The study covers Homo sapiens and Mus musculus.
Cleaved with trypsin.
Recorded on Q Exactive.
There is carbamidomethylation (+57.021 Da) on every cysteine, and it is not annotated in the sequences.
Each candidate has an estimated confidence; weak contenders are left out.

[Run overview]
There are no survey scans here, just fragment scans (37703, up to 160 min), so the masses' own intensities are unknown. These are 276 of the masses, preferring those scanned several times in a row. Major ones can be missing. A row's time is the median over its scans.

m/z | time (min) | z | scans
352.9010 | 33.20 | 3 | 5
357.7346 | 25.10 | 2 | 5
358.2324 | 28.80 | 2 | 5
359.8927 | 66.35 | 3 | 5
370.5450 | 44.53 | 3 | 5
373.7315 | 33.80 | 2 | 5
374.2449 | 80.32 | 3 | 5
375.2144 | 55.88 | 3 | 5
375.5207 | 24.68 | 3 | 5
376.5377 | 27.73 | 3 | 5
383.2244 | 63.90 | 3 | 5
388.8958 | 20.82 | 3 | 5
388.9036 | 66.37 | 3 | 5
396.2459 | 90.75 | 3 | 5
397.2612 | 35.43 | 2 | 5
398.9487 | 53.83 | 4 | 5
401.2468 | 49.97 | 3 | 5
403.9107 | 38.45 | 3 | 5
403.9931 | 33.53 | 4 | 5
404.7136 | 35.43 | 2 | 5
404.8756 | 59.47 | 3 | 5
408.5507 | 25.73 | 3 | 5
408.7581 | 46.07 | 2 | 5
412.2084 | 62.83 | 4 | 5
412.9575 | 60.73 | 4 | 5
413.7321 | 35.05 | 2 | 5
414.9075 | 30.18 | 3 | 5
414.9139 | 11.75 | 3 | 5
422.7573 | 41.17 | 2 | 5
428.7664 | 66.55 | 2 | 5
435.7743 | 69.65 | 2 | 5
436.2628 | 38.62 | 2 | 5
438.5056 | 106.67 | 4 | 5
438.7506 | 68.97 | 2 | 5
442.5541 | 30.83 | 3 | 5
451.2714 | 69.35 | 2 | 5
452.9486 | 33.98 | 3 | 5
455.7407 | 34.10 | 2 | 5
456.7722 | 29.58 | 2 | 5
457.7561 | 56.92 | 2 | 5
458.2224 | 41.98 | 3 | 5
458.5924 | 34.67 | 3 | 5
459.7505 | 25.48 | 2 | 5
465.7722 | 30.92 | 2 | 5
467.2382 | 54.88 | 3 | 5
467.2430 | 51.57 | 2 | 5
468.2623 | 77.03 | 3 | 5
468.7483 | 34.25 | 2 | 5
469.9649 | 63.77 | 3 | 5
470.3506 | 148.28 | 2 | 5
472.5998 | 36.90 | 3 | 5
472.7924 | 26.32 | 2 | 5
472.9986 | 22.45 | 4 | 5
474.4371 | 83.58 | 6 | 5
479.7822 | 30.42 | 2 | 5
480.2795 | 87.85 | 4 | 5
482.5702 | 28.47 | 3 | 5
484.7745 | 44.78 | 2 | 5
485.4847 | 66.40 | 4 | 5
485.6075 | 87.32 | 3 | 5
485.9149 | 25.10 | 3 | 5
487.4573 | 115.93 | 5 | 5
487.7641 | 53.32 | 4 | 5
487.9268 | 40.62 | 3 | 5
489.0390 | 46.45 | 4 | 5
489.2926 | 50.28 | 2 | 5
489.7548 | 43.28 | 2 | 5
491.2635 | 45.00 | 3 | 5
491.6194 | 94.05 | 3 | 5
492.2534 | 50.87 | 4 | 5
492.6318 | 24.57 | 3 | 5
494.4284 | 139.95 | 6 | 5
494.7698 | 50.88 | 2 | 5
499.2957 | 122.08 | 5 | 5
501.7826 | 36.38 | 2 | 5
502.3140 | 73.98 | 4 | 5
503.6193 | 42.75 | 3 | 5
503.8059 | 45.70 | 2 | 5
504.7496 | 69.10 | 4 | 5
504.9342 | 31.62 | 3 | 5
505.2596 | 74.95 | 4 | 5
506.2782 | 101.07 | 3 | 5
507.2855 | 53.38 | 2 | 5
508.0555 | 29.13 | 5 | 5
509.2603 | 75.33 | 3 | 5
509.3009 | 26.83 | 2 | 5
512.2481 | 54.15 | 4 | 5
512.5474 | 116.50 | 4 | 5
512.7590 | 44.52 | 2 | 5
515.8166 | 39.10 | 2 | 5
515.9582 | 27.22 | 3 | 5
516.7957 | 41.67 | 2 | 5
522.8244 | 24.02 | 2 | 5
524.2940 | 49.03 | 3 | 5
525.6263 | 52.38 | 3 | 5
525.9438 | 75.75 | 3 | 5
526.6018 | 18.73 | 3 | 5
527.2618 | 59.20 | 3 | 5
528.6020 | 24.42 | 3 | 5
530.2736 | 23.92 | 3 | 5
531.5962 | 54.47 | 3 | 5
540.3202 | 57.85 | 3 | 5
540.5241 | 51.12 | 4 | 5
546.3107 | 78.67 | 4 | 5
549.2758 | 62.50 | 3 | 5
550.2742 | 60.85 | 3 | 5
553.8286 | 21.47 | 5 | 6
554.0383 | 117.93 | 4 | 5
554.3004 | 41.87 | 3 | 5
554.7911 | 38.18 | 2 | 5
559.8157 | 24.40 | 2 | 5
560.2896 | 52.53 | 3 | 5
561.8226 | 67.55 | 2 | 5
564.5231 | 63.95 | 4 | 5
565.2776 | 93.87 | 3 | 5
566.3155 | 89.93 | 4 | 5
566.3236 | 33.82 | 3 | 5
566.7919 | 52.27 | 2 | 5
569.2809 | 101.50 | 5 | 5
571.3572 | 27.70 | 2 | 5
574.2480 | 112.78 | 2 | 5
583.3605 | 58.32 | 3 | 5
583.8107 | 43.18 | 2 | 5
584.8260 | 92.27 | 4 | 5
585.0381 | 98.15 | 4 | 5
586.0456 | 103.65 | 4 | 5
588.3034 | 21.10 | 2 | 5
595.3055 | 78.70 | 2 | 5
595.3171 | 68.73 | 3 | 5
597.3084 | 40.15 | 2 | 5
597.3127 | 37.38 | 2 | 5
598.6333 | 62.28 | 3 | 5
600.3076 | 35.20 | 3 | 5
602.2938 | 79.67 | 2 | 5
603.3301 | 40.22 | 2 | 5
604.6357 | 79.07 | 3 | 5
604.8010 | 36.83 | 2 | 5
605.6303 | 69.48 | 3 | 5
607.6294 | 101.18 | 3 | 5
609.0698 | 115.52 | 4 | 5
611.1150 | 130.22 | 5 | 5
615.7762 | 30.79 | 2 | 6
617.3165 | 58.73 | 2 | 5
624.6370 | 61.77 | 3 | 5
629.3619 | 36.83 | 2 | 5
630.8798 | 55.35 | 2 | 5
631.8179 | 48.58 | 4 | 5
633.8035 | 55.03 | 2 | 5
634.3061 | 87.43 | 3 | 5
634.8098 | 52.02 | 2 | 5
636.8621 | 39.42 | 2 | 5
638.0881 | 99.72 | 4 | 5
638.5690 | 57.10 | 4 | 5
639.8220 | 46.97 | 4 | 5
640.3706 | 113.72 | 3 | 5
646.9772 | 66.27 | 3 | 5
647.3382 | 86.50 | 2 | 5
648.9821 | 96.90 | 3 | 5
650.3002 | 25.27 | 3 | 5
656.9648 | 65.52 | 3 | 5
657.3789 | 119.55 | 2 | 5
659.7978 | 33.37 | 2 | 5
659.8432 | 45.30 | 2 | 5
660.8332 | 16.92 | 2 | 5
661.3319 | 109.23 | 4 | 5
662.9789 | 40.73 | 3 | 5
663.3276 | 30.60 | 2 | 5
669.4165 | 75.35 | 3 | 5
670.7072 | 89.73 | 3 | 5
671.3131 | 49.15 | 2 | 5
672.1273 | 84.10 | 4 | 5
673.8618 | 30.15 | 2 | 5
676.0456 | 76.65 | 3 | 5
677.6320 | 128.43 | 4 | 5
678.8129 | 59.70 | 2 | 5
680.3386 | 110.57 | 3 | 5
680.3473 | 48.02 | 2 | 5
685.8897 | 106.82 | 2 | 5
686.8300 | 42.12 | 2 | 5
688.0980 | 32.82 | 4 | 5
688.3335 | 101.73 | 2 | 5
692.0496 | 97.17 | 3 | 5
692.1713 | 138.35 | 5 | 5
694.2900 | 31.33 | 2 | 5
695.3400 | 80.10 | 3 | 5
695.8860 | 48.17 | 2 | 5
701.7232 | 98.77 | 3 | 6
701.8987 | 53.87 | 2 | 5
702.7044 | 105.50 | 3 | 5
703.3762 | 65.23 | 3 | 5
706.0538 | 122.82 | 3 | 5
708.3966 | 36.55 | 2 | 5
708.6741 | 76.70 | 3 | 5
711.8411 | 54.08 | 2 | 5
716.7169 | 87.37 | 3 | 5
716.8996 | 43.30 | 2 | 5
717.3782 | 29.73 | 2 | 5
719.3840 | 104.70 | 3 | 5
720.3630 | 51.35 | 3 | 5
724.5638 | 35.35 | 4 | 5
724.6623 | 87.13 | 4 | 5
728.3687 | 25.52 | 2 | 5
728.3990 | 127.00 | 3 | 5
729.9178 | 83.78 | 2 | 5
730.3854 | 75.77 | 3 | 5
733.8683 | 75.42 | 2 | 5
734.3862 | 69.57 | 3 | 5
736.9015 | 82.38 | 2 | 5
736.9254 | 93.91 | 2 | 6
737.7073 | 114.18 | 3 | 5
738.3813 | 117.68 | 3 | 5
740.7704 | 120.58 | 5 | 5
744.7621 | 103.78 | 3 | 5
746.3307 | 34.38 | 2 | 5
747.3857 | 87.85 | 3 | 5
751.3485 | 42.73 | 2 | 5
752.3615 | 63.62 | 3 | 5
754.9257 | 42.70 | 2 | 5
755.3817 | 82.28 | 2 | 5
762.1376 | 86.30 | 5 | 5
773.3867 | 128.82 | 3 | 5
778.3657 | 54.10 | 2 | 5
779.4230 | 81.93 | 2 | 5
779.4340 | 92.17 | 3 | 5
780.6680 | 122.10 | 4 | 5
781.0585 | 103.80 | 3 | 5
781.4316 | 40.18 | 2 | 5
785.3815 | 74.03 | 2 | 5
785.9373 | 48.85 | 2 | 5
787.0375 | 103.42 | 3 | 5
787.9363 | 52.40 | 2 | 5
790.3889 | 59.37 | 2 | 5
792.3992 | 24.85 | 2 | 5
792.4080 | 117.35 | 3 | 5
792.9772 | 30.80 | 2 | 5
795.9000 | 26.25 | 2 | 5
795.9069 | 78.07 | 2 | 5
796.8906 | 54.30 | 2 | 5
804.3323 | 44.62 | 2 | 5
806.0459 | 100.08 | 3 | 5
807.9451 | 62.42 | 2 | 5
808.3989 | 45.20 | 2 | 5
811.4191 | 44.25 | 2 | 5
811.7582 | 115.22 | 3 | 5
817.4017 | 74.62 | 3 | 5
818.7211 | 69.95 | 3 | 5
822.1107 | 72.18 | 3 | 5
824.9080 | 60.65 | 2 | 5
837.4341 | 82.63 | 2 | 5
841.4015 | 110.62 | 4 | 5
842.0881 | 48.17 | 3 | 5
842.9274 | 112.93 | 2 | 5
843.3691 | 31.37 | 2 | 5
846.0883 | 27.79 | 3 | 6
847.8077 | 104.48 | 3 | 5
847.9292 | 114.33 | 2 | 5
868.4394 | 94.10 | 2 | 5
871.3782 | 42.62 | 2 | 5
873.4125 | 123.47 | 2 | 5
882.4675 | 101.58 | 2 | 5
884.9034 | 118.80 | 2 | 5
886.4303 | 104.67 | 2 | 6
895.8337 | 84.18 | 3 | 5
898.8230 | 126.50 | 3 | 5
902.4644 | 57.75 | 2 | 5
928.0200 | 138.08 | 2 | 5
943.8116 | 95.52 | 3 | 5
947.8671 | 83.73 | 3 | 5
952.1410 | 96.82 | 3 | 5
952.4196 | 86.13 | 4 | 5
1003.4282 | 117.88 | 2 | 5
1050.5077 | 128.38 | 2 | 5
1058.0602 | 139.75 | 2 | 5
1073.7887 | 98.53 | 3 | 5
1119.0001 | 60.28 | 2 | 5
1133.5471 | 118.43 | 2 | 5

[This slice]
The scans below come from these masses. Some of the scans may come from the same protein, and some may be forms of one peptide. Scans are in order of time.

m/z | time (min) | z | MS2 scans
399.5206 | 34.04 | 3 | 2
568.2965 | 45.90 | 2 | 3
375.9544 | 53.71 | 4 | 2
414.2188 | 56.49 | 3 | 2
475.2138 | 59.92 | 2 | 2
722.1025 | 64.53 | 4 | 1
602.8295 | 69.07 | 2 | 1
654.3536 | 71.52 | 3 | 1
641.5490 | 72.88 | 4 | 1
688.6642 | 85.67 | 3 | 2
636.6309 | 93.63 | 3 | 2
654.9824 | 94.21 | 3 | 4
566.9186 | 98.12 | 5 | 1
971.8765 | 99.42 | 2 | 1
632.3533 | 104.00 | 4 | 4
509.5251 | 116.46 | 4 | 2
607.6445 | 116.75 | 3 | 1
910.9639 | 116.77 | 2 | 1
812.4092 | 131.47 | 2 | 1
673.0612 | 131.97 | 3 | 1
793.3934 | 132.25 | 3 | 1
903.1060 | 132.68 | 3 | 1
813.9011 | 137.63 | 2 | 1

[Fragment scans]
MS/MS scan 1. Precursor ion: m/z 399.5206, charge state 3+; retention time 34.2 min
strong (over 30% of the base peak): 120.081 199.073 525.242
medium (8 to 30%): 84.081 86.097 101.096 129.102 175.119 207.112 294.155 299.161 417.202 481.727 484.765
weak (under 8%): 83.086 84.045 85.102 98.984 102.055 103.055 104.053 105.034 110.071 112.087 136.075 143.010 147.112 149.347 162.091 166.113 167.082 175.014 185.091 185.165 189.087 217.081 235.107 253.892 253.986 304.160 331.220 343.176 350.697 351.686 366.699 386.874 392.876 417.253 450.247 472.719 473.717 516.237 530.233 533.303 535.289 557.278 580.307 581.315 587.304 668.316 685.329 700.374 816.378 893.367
Best hit: FSEMQNERR
Confidence in the match: 99%
What each peak is:
- 175.12: y1
- 331.22: y2
- 166.11: y2^2+
- 351.69: y5^2+
- 417.20: y6^2+
- 481.73: y7^2+
- 525.24: y8^2+
- 235.11: b2
- 557.28: y4-17
- 685.33: y5-17
- 343.18: y5-17^2+
- 816.38: y6-17
- 472.72: y7-18^2+
- 516.24: y8-18^2+
- 207.11: a2
- 189.09: int(SE-28)
- 199.07: int(SE-18)
- 217.08: int(SE)
- 84.05: imm. E-18
- 102.06: imm. E
- 104.05: imm. M
- 112.09: imm. R-17
- 120.08: imm. F

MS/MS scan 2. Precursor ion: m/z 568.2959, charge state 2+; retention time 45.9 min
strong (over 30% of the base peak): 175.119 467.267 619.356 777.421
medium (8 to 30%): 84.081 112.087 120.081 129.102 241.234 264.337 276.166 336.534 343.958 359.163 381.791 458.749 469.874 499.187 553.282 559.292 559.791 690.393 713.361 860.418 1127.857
Best hit: SDRSAPVFTR
Confidence in the match: 99%
What each peak is:
- 175.12: y1
- 276.17: y2
- 619.36: y5
- 690.39: y6
- 777.42: y7
- 467.27: y8^2+
- 359.16: b3
- 713.36: b7
- 860.42: b8
- 458.75: y8-17^2+
- 559.29: precursor-18^2+
- 559.79: precursor-17^2+
- 112.09: imm. R-17
- 120.08: imm. F

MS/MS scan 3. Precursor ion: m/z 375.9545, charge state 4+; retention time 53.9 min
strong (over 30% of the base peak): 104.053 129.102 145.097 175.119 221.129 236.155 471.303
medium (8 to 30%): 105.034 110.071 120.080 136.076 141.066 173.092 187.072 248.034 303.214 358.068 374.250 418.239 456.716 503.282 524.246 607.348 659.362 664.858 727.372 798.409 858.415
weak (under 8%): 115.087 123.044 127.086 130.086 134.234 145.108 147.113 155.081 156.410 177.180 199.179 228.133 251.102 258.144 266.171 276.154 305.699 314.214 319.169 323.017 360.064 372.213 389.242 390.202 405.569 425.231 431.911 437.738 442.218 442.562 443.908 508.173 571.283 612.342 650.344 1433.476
Best hit: KEKEKEEPLNEK
Confidence in the match: 80%
What each peak is:
- 147.11: y1
- 276.15: y2
- 390.20: y3
- 503.28: y4
- 858.42: y7
- 258.14: b2
- 129.10: y1-18
- 130.09: y1-17

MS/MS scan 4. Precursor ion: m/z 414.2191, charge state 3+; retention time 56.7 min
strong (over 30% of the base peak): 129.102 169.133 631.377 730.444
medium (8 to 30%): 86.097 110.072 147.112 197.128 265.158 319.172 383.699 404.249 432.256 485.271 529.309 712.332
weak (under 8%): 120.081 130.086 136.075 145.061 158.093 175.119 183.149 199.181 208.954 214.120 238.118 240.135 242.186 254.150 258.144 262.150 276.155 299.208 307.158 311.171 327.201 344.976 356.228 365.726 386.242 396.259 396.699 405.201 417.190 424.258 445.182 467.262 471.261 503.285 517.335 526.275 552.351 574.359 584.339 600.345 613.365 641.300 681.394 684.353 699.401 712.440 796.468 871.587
Best hit: SGYHPVAPLGSR
Confidence in the match: 99%
What each peak is:
- 175.12: y1
- 262.15: y2
- 319.17: y3
- 432.26: y4
- 529.31: y5
- 265.16: y5^2+
- 600.35: y6
- 796.47: y8
- 467.26: y9^2+
- 145.06: b2
- 445.18: b4
- 641.30: b6
- 405.20: b8^2+
- 158.09: y1-17
- 417.19: a4
- 240.14: int(LGS-18)
- 258.14: int(LGS)
- 86.10: imm. L/I
- 110.07: imm. H
- 136.08: imm. Y

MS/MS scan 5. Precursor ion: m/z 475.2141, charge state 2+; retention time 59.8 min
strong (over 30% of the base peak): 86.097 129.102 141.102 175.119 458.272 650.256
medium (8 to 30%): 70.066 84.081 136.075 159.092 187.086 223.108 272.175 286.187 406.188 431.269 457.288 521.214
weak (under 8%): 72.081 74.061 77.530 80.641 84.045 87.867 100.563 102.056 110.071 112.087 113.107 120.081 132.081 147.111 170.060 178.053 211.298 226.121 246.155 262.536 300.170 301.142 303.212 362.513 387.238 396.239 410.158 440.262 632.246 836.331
Best hit: LWEDCAR
Confidence in the match: 99%
What each peak is:
- 175.12: y1
- 246.16: y2
- 406.19: y3
- 521.21: y4
- 650.26: y5
- 836.33: y6
- 300.17: b2
- 632.25: y5-18
- 410.16: y6-17^2+
- 272.18: a2
- 84.05: imm. E-18
- 86.10: imm. L/I
- 102.06: imm. E
- 112.09: imm. R-17
- 159.09: imm. W

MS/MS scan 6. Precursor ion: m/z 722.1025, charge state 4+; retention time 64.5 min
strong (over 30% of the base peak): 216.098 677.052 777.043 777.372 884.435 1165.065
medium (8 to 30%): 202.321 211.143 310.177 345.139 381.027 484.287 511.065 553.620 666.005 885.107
Best hit: no peptide assigned

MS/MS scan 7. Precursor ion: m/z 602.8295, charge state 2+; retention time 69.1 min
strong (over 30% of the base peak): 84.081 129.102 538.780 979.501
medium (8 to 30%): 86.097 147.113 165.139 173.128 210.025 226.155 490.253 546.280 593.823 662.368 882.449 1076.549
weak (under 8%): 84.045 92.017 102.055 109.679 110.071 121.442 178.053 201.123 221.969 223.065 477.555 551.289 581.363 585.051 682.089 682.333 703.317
Best hit: KPPSLMYNVR
Confidence in the match: 99%
What each peak is:
- 551.29: y4
- 682.33: y5
- 882.45: y7
- 979.50: y8
- 490.25: y8^2+
- 1076.55: y9
- 538.78: y9^2+
- 226.16: b2
- 593.82: precursor-18^2+
- 173.13: int(SL-28)
- 201.12: int(SL)
- 84.08: imm. K-17
- 86.10: imm. L/I

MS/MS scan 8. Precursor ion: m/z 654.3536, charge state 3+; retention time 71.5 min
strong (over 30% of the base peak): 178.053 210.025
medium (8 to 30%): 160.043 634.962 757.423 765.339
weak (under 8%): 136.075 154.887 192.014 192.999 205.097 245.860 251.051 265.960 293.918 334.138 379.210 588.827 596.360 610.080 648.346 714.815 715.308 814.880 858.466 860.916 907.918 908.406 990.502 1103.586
Best hit: YNERISGLGLTPEQKQK
Confidence in the match: 60%
What each peak is:
- 757.42: y6
- 379.21: y6^2+
- 858.47: y7
- 990.50: b9
- 1103.59: b10
- 648.35: precursor-18^3+
- 136.08: imm. Y

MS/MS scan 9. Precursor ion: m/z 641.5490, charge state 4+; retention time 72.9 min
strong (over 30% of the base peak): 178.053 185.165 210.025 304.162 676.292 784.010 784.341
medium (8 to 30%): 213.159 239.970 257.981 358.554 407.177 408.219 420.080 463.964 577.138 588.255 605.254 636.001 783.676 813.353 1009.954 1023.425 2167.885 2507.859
Best hit: IVSENPQREACSYTIHAEGDER isolated at M+2
Confidence in the match: 90%
What each peak is:
- 304.16: y2
- 605.25: y5
- 676.29: y6
- 813.35: y7
- 407.18: y7^2+
- 1009.95: y17^2+
- 783.68: y20^3+
- 213.16: b2
- 185.17: a2
- 784.01: y20^3+ isotope
- 784.34: y20^3+ 2nd isotope

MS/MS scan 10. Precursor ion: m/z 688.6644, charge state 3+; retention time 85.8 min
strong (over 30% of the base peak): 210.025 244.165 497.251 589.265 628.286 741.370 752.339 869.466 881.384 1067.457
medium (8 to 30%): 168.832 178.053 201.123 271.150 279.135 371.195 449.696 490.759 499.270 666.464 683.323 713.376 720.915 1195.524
Best hit: RNPEMLKQWEYCGQPK
Confidence in the match: 99%
What each peak is:
- 244.17: y2
- 589.27: y5
- 752.34: y6
- 881.38: y7
- 1067.46: y8
- 1195.52: y9
- 271.15: b2
- 497.25: b4
- 628.29: b5
- 741.37: b6
- 371.20: b6^2+
- 869.47: b7
- 499.27: b8^2+
- 490.76: b8-17^2+
- 713.38: a6

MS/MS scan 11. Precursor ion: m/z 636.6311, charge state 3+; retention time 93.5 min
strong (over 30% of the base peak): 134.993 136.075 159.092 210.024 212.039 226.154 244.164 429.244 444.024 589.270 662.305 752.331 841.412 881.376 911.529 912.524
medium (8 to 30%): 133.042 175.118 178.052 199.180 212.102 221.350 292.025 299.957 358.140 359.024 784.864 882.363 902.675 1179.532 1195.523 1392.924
Relative to scan 10, this peptide measures about 156.10 Da lighter. The peaks in common include scan 10's y2, y5, y6, y7 and y9.
Best hit: NPEMLKQWEYCGQPK
Confidence in the match: 99%
What each peak is:
- 244.16: y2
- 429.24: y4
- 589.27: y5
- 752.33: y6
- 881.38: y7
- 1195.52: y9
- 662.31: y10^2+
- 212.10: b2
- 841.41: b7
- 226.15: y2-18
- 358.14: int(PEM)
- 133.04: imm. C(cam)
- 136.08: imm. Y
- 159.09: imm. W

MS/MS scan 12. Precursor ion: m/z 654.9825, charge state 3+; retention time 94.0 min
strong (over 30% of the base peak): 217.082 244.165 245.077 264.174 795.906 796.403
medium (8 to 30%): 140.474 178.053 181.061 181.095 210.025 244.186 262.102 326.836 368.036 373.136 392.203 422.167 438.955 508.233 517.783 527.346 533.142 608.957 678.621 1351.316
Best hit: DEQPSGSVETGFEDKIPK
Confidence in the match: 60%
What each peak is:
- 244.17: y2
- 517.78: y9^2+
- 795.91: y15^2+
- 245.08: b2
- 373.14: b3
- 217.08: a2
- 796.40: y15^2+ isotope

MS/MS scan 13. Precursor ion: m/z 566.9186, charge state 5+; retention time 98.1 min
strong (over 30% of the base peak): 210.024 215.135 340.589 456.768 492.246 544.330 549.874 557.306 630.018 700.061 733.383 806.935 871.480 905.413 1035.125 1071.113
Best hit: no peptide assigned

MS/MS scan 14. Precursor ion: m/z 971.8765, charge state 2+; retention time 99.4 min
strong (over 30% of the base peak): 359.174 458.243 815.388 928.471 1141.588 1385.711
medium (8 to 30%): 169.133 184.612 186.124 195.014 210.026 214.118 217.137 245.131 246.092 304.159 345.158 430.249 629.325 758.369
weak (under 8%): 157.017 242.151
Best hit: not identified

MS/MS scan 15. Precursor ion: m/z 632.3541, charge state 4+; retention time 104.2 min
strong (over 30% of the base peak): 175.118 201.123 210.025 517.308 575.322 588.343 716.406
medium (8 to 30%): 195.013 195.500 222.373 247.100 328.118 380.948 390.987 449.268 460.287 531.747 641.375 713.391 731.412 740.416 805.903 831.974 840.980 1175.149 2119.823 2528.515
Best hit: SLLSSASATVGHGLTAVKEKAGATLR isolated at M+1
Confidence in the match: 60%
What each peak is:
- 175.12: y1
- 460.29: y4
- 517.31: y5
- 588.34: y6
- 201.12: b2

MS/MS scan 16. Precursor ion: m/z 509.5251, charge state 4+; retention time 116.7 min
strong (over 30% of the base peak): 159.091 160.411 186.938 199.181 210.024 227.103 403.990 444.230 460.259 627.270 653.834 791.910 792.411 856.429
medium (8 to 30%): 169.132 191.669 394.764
Best hit: ILPEYLSNWTMEKVRR
Confidence in the match: 90%
What each peak is:
- 460.26: y7^2+
- 653.83: y10^2+
- 791.91: y12^2+
- 856.43: y13^2+
- 199.18: a2
- 159.09: imm. W
- 792.41: y12^2+ isotope

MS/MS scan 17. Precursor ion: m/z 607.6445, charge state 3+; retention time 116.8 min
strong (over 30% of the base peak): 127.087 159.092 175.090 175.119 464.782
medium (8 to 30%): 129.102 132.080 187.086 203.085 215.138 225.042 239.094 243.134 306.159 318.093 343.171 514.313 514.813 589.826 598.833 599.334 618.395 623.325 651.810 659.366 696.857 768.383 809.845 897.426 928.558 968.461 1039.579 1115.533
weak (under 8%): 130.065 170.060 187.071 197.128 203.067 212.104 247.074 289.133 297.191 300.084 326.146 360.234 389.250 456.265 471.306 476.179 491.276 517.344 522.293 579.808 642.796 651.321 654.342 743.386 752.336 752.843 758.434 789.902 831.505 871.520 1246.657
Best hit: ELWFSDDPNVTKTLR
Confidence in the match: 99%
What each peak is:
- 175.12: y1
- 389.25: y3
- 517.34: y4
- 618.40: y5
- 831.51: y7
- 928.56: y8
- 464.78: y8^2+
- 522.29: y9^2+
- 579.81: y10^2+
- 623.33: y11^2+
- 696.86: y12^2+
- 789.90: y13^2+
- 243.13: b2
- 456.27: y8-17^2+
- 215.14: a2
- 203.07: int(SD)
- 212.10: int(PN)
- 300.08: int(SDD-18)
- 318.09: int(SDD)
- 159.09: imm. W
Probable co-eluting peptide: AMDSDWFAENYMGRK [z=3] - b2 203.09, y3 360.23, y4 491.28, y5 654.34, y6 768.38, y7 897.43, y8 968.46, y9 1115.53

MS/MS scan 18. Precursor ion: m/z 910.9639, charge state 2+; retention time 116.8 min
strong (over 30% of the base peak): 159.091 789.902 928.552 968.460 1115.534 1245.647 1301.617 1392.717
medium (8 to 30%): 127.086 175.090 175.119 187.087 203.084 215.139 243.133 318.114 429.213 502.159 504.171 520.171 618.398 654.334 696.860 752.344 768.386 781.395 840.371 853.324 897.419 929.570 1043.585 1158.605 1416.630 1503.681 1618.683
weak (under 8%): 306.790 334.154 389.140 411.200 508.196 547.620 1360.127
The same neutral mass as scan 17, in a different charge state and at about the same time. The peaks in common include that scan's b2, y1, y5, y8, y12^2+ and y13^2+.
Best hit: ELWFSDDPNVTKTLR
Confidence in the match: 99%
What each peak is:
- 175.12: y1
- 618.40: y5
- 928.55: y8
- 1043.59: y9
- 1158.61: y10
- 1245.65: y11
- 1392.72: y12
- 696.86: y12^2+
- 789.90: y13^2+
- 243.13: b2
- 429.21: b3
- 781.40: y13-17^2+
- 411.20: b3-18
- 215.14: a2
- 334.15: int(WF)
- 159.09: imm. W

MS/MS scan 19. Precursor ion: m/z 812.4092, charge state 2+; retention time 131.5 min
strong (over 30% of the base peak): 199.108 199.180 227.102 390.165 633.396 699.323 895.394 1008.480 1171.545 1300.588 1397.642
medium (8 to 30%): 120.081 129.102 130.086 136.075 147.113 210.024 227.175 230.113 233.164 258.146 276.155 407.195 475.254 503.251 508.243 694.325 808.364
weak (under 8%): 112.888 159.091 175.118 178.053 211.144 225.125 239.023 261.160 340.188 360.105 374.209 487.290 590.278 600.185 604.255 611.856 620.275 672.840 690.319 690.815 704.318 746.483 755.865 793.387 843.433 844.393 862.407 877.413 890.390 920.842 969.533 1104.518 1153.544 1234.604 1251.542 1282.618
Best hit: ILPEYLSNWTMEK
Confidence in the match: 99%
What each peak is:
- 147.11: y1
- 276.16: y2
- 407.20: y3
- 508.24: y4
- 694.33: y5
- 808.36: y6
- 895.39: y7
- 1008.48: y8
- 1171.55: y9
- 1300.59: y10
- 1397.64: y11
- 699.32: y11^2+
- 755.87: y12^2+
- 227.18: b2
- 129.10: y1-18
- 130.09: y1-17
- 258.15: y2-18
- 390.17: y3-17
- 690.32: y11-18^2+
- 690.82: y11-17^2+
- 199.18: a2
- 199.11: int(PE-28)
- 211.14: int(LP)
- 227.10: int(PE)
- 340.19: int(LPE)
- 503.25: int(LPEY)
- 590.28: int(PEYLS)
- 136.08: imm. Y
- 159.09: imm. W

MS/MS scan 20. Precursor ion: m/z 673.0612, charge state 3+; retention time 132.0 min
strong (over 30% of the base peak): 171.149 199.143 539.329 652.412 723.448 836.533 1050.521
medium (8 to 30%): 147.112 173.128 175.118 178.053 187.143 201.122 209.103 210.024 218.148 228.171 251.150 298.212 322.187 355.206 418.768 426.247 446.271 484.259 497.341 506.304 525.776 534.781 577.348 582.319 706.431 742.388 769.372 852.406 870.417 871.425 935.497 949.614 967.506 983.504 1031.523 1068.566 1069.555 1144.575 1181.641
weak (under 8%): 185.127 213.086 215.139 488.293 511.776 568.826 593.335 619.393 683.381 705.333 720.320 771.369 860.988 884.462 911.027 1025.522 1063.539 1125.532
Best hit: VVVKAPDEETLIALLAHAK
Confidence in the match: 99%
What each peak is:
- 147.11: y1
- 218.15: y2
- 355.21: y3
- 426.25: y4
- 539.33: y5
- 652.41: y6
- 723.45: y7
- 836.53: y8
- 418.77: y8^2+
- 949.61: y9
- 199.14: b2
- 298.21: b3
- 497.34: b5
- 967.51: b9
- 484.26: b9^2+
- 1068.57: b10
- 534.78: b10^2+
- 1181.64: b11
- 683.38: b13^2+
- 201.12: y2-17
- 706.43: y7-17
- 525.78: b10-18^2+
- 582.32: b11-18^2+
- 171.15: a2
- 185.13: int(IA)
- 187.14: int(TL-28)
- 209.10: int(AH)
- 213.09: int(PD)
- 215.14: int(TL)
- 228.17: int(VK)
- 322.19: int(LAH)

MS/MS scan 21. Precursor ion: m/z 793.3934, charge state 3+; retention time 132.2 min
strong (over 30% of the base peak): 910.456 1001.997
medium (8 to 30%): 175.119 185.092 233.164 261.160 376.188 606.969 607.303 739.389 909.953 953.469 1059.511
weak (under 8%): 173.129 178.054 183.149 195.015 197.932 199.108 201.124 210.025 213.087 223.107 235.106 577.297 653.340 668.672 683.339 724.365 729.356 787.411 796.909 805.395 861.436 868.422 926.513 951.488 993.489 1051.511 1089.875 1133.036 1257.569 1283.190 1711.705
Best hit: IFDPSPEDIARADNIFTATER
Confidence in the match: 99%
What each peak is:
- 175.12: y1
- 577.30: y5
- 724.37: y6
- 951.49: y8
- 739.39: y13^2+
- 796.91: y14^2+
- 861.44: y15^2+
- 909.95: y16^2+
- 953.47: y17^2+
- 1002.00: y18^2+
- 1059.51: y19^2+
- 1133.04: y20^2+
- 261.16: b2
- 376.19: b3
- 993.49: y18-17^2+
- 233.16: a2
- 185.09: int(PS)
- 213.09: int(DP)
- 910.46: y16^2+ isotope

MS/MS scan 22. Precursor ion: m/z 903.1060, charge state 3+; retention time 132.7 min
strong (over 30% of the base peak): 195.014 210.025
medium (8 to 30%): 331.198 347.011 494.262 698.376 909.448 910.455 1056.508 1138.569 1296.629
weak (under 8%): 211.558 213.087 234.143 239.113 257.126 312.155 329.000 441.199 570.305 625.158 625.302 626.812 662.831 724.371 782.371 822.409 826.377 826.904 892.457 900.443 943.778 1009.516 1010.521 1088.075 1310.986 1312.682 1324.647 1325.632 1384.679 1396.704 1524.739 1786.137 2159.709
Best hit: VRQWQPDVEWAQQFGGAVMYPSK
Confidence in the match: 99%
What each peak is:
- 234.14: y2
- 331.20: y3
- 494.26: y4
- 625.30: y5
- 724.37: y6
- 909.45: y9
- 1056.51: y10
- 698.38: b5
- 910.46: b7
- 1009.52: b8
- 1138.57: b9
- 1324.65: b10
- 662.83: b10^2+
- 312.16: int(PDV)
- 441.20: int(PDVE)
- 1010.52: b8 isotope

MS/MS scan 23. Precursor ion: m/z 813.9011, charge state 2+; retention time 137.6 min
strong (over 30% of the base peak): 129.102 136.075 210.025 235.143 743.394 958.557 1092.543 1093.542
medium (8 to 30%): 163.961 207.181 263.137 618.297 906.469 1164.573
Best hit: YVEAAWYPWWVR isolated at M+1
Confidence in the match: 90%
What each peak is:
- 743.39: y5
- 906.47: y6
- 1092.54: y7
- 263.14: b2
- 235.14: a2
- 136.08: imm. Y
- 1093.54: y7 isotope

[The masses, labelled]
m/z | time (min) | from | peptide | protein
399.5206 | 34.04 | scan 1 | FSEMQNERR | MTPAP
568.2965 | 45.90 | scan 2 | SDRSAPVFTR | ACSF3
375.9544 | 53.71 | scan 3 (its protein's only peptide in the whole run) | KEKEKEEPLNEK (uncertain) | Afg3l2, if the peptide is right (rests on one peptide)
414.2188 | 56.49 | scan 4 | SGYHPVAPLGSR | METTL8
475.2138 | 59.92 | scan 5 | LWEDCAR | NOA1
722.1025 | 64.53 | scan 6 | unknown | -
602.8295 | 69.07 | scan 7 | KPPSLMYNVR | NOA1
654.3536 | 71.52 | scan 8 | YNERISGLGLTPEQKQK (uncertain) | AIFM1, if the peptide is right
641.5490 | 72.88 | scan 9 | IVSENPQREACSYTIHAEGDER isolated at M+2 | ACSF3
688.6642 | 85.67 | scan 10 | RNPEMLKQWEYCGQPK | PTRH2
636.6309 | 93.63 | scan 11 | NPEMLKQWEYCGQPK | PTRH2
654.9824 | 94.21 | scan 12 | DEQPSGSVETGFEDKIPK (uncertain) | MTPAP, if the peptide is right
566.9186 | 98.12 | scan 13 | unknown | -
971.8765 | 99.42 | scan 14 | unknown | -
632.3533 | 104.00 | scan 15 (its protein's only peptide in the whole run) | SLLSSASATVGHGLTAVKEKAGATLR isolated at M+1 (uncertain) | Fam114a1, if the peptide is right (rests on one peptide)
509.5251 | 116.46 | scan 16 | ILPEYLSNWTMEKVRR | AIFM1
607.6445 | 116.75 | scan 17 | ELWFSDDPNVTKTLR | AIFM1
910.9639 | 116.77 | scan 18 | ELWFSDDPNVTKTLR | AIFM1
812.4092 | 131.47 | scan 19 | ILPEYLSNWTMEK | AIFM1
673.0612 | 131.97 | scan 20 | VVVKAPDEETLIALLAHAK | PTRH2
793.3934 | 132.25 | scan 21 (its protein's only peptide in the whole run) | IFDPSPEDIARADNIFTATER | GTPBP8 (rests on one peptide)
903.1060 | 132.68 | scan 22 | VRQWQPDVEWAQQFGGAVMYPSK | NDUFS2
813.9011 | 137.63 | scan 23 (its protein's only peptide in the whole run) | YVEAAWYPWWVR isolated at M+1 | VARS2 (rests on one peptide)

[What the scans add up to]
- Scans 2 and 9: 2 peptides of Malonate--CoA ligase ACSF3, mitochondrial (ACSF3, Q4G176). These scans cover residues 40-49 and 389-410 of its 576 residues.
- Scans 5 and 7: 2 peptides of Nitric oxide-associated protein 1 (NOA1, Q8NC60). These scans cover residues 268-274 and 681-690 of its 698 residues.
- Scans 10, 11 and 20: 3 peptides of Peptidyl-tRNA hydrolase 2, mitochondrial (PTRH2, Q9Y3E5). These scans cover residues 100-134 of its 179 residues.
- Scans 16, 17, 18 and 19: 3 peptides of Apoptosis-inducing factor 1, mitochondrial (AIFM1, O95831). These scans cover residues 178-192 and 343-358 of its 613 residues. Scan 8 may belong here too.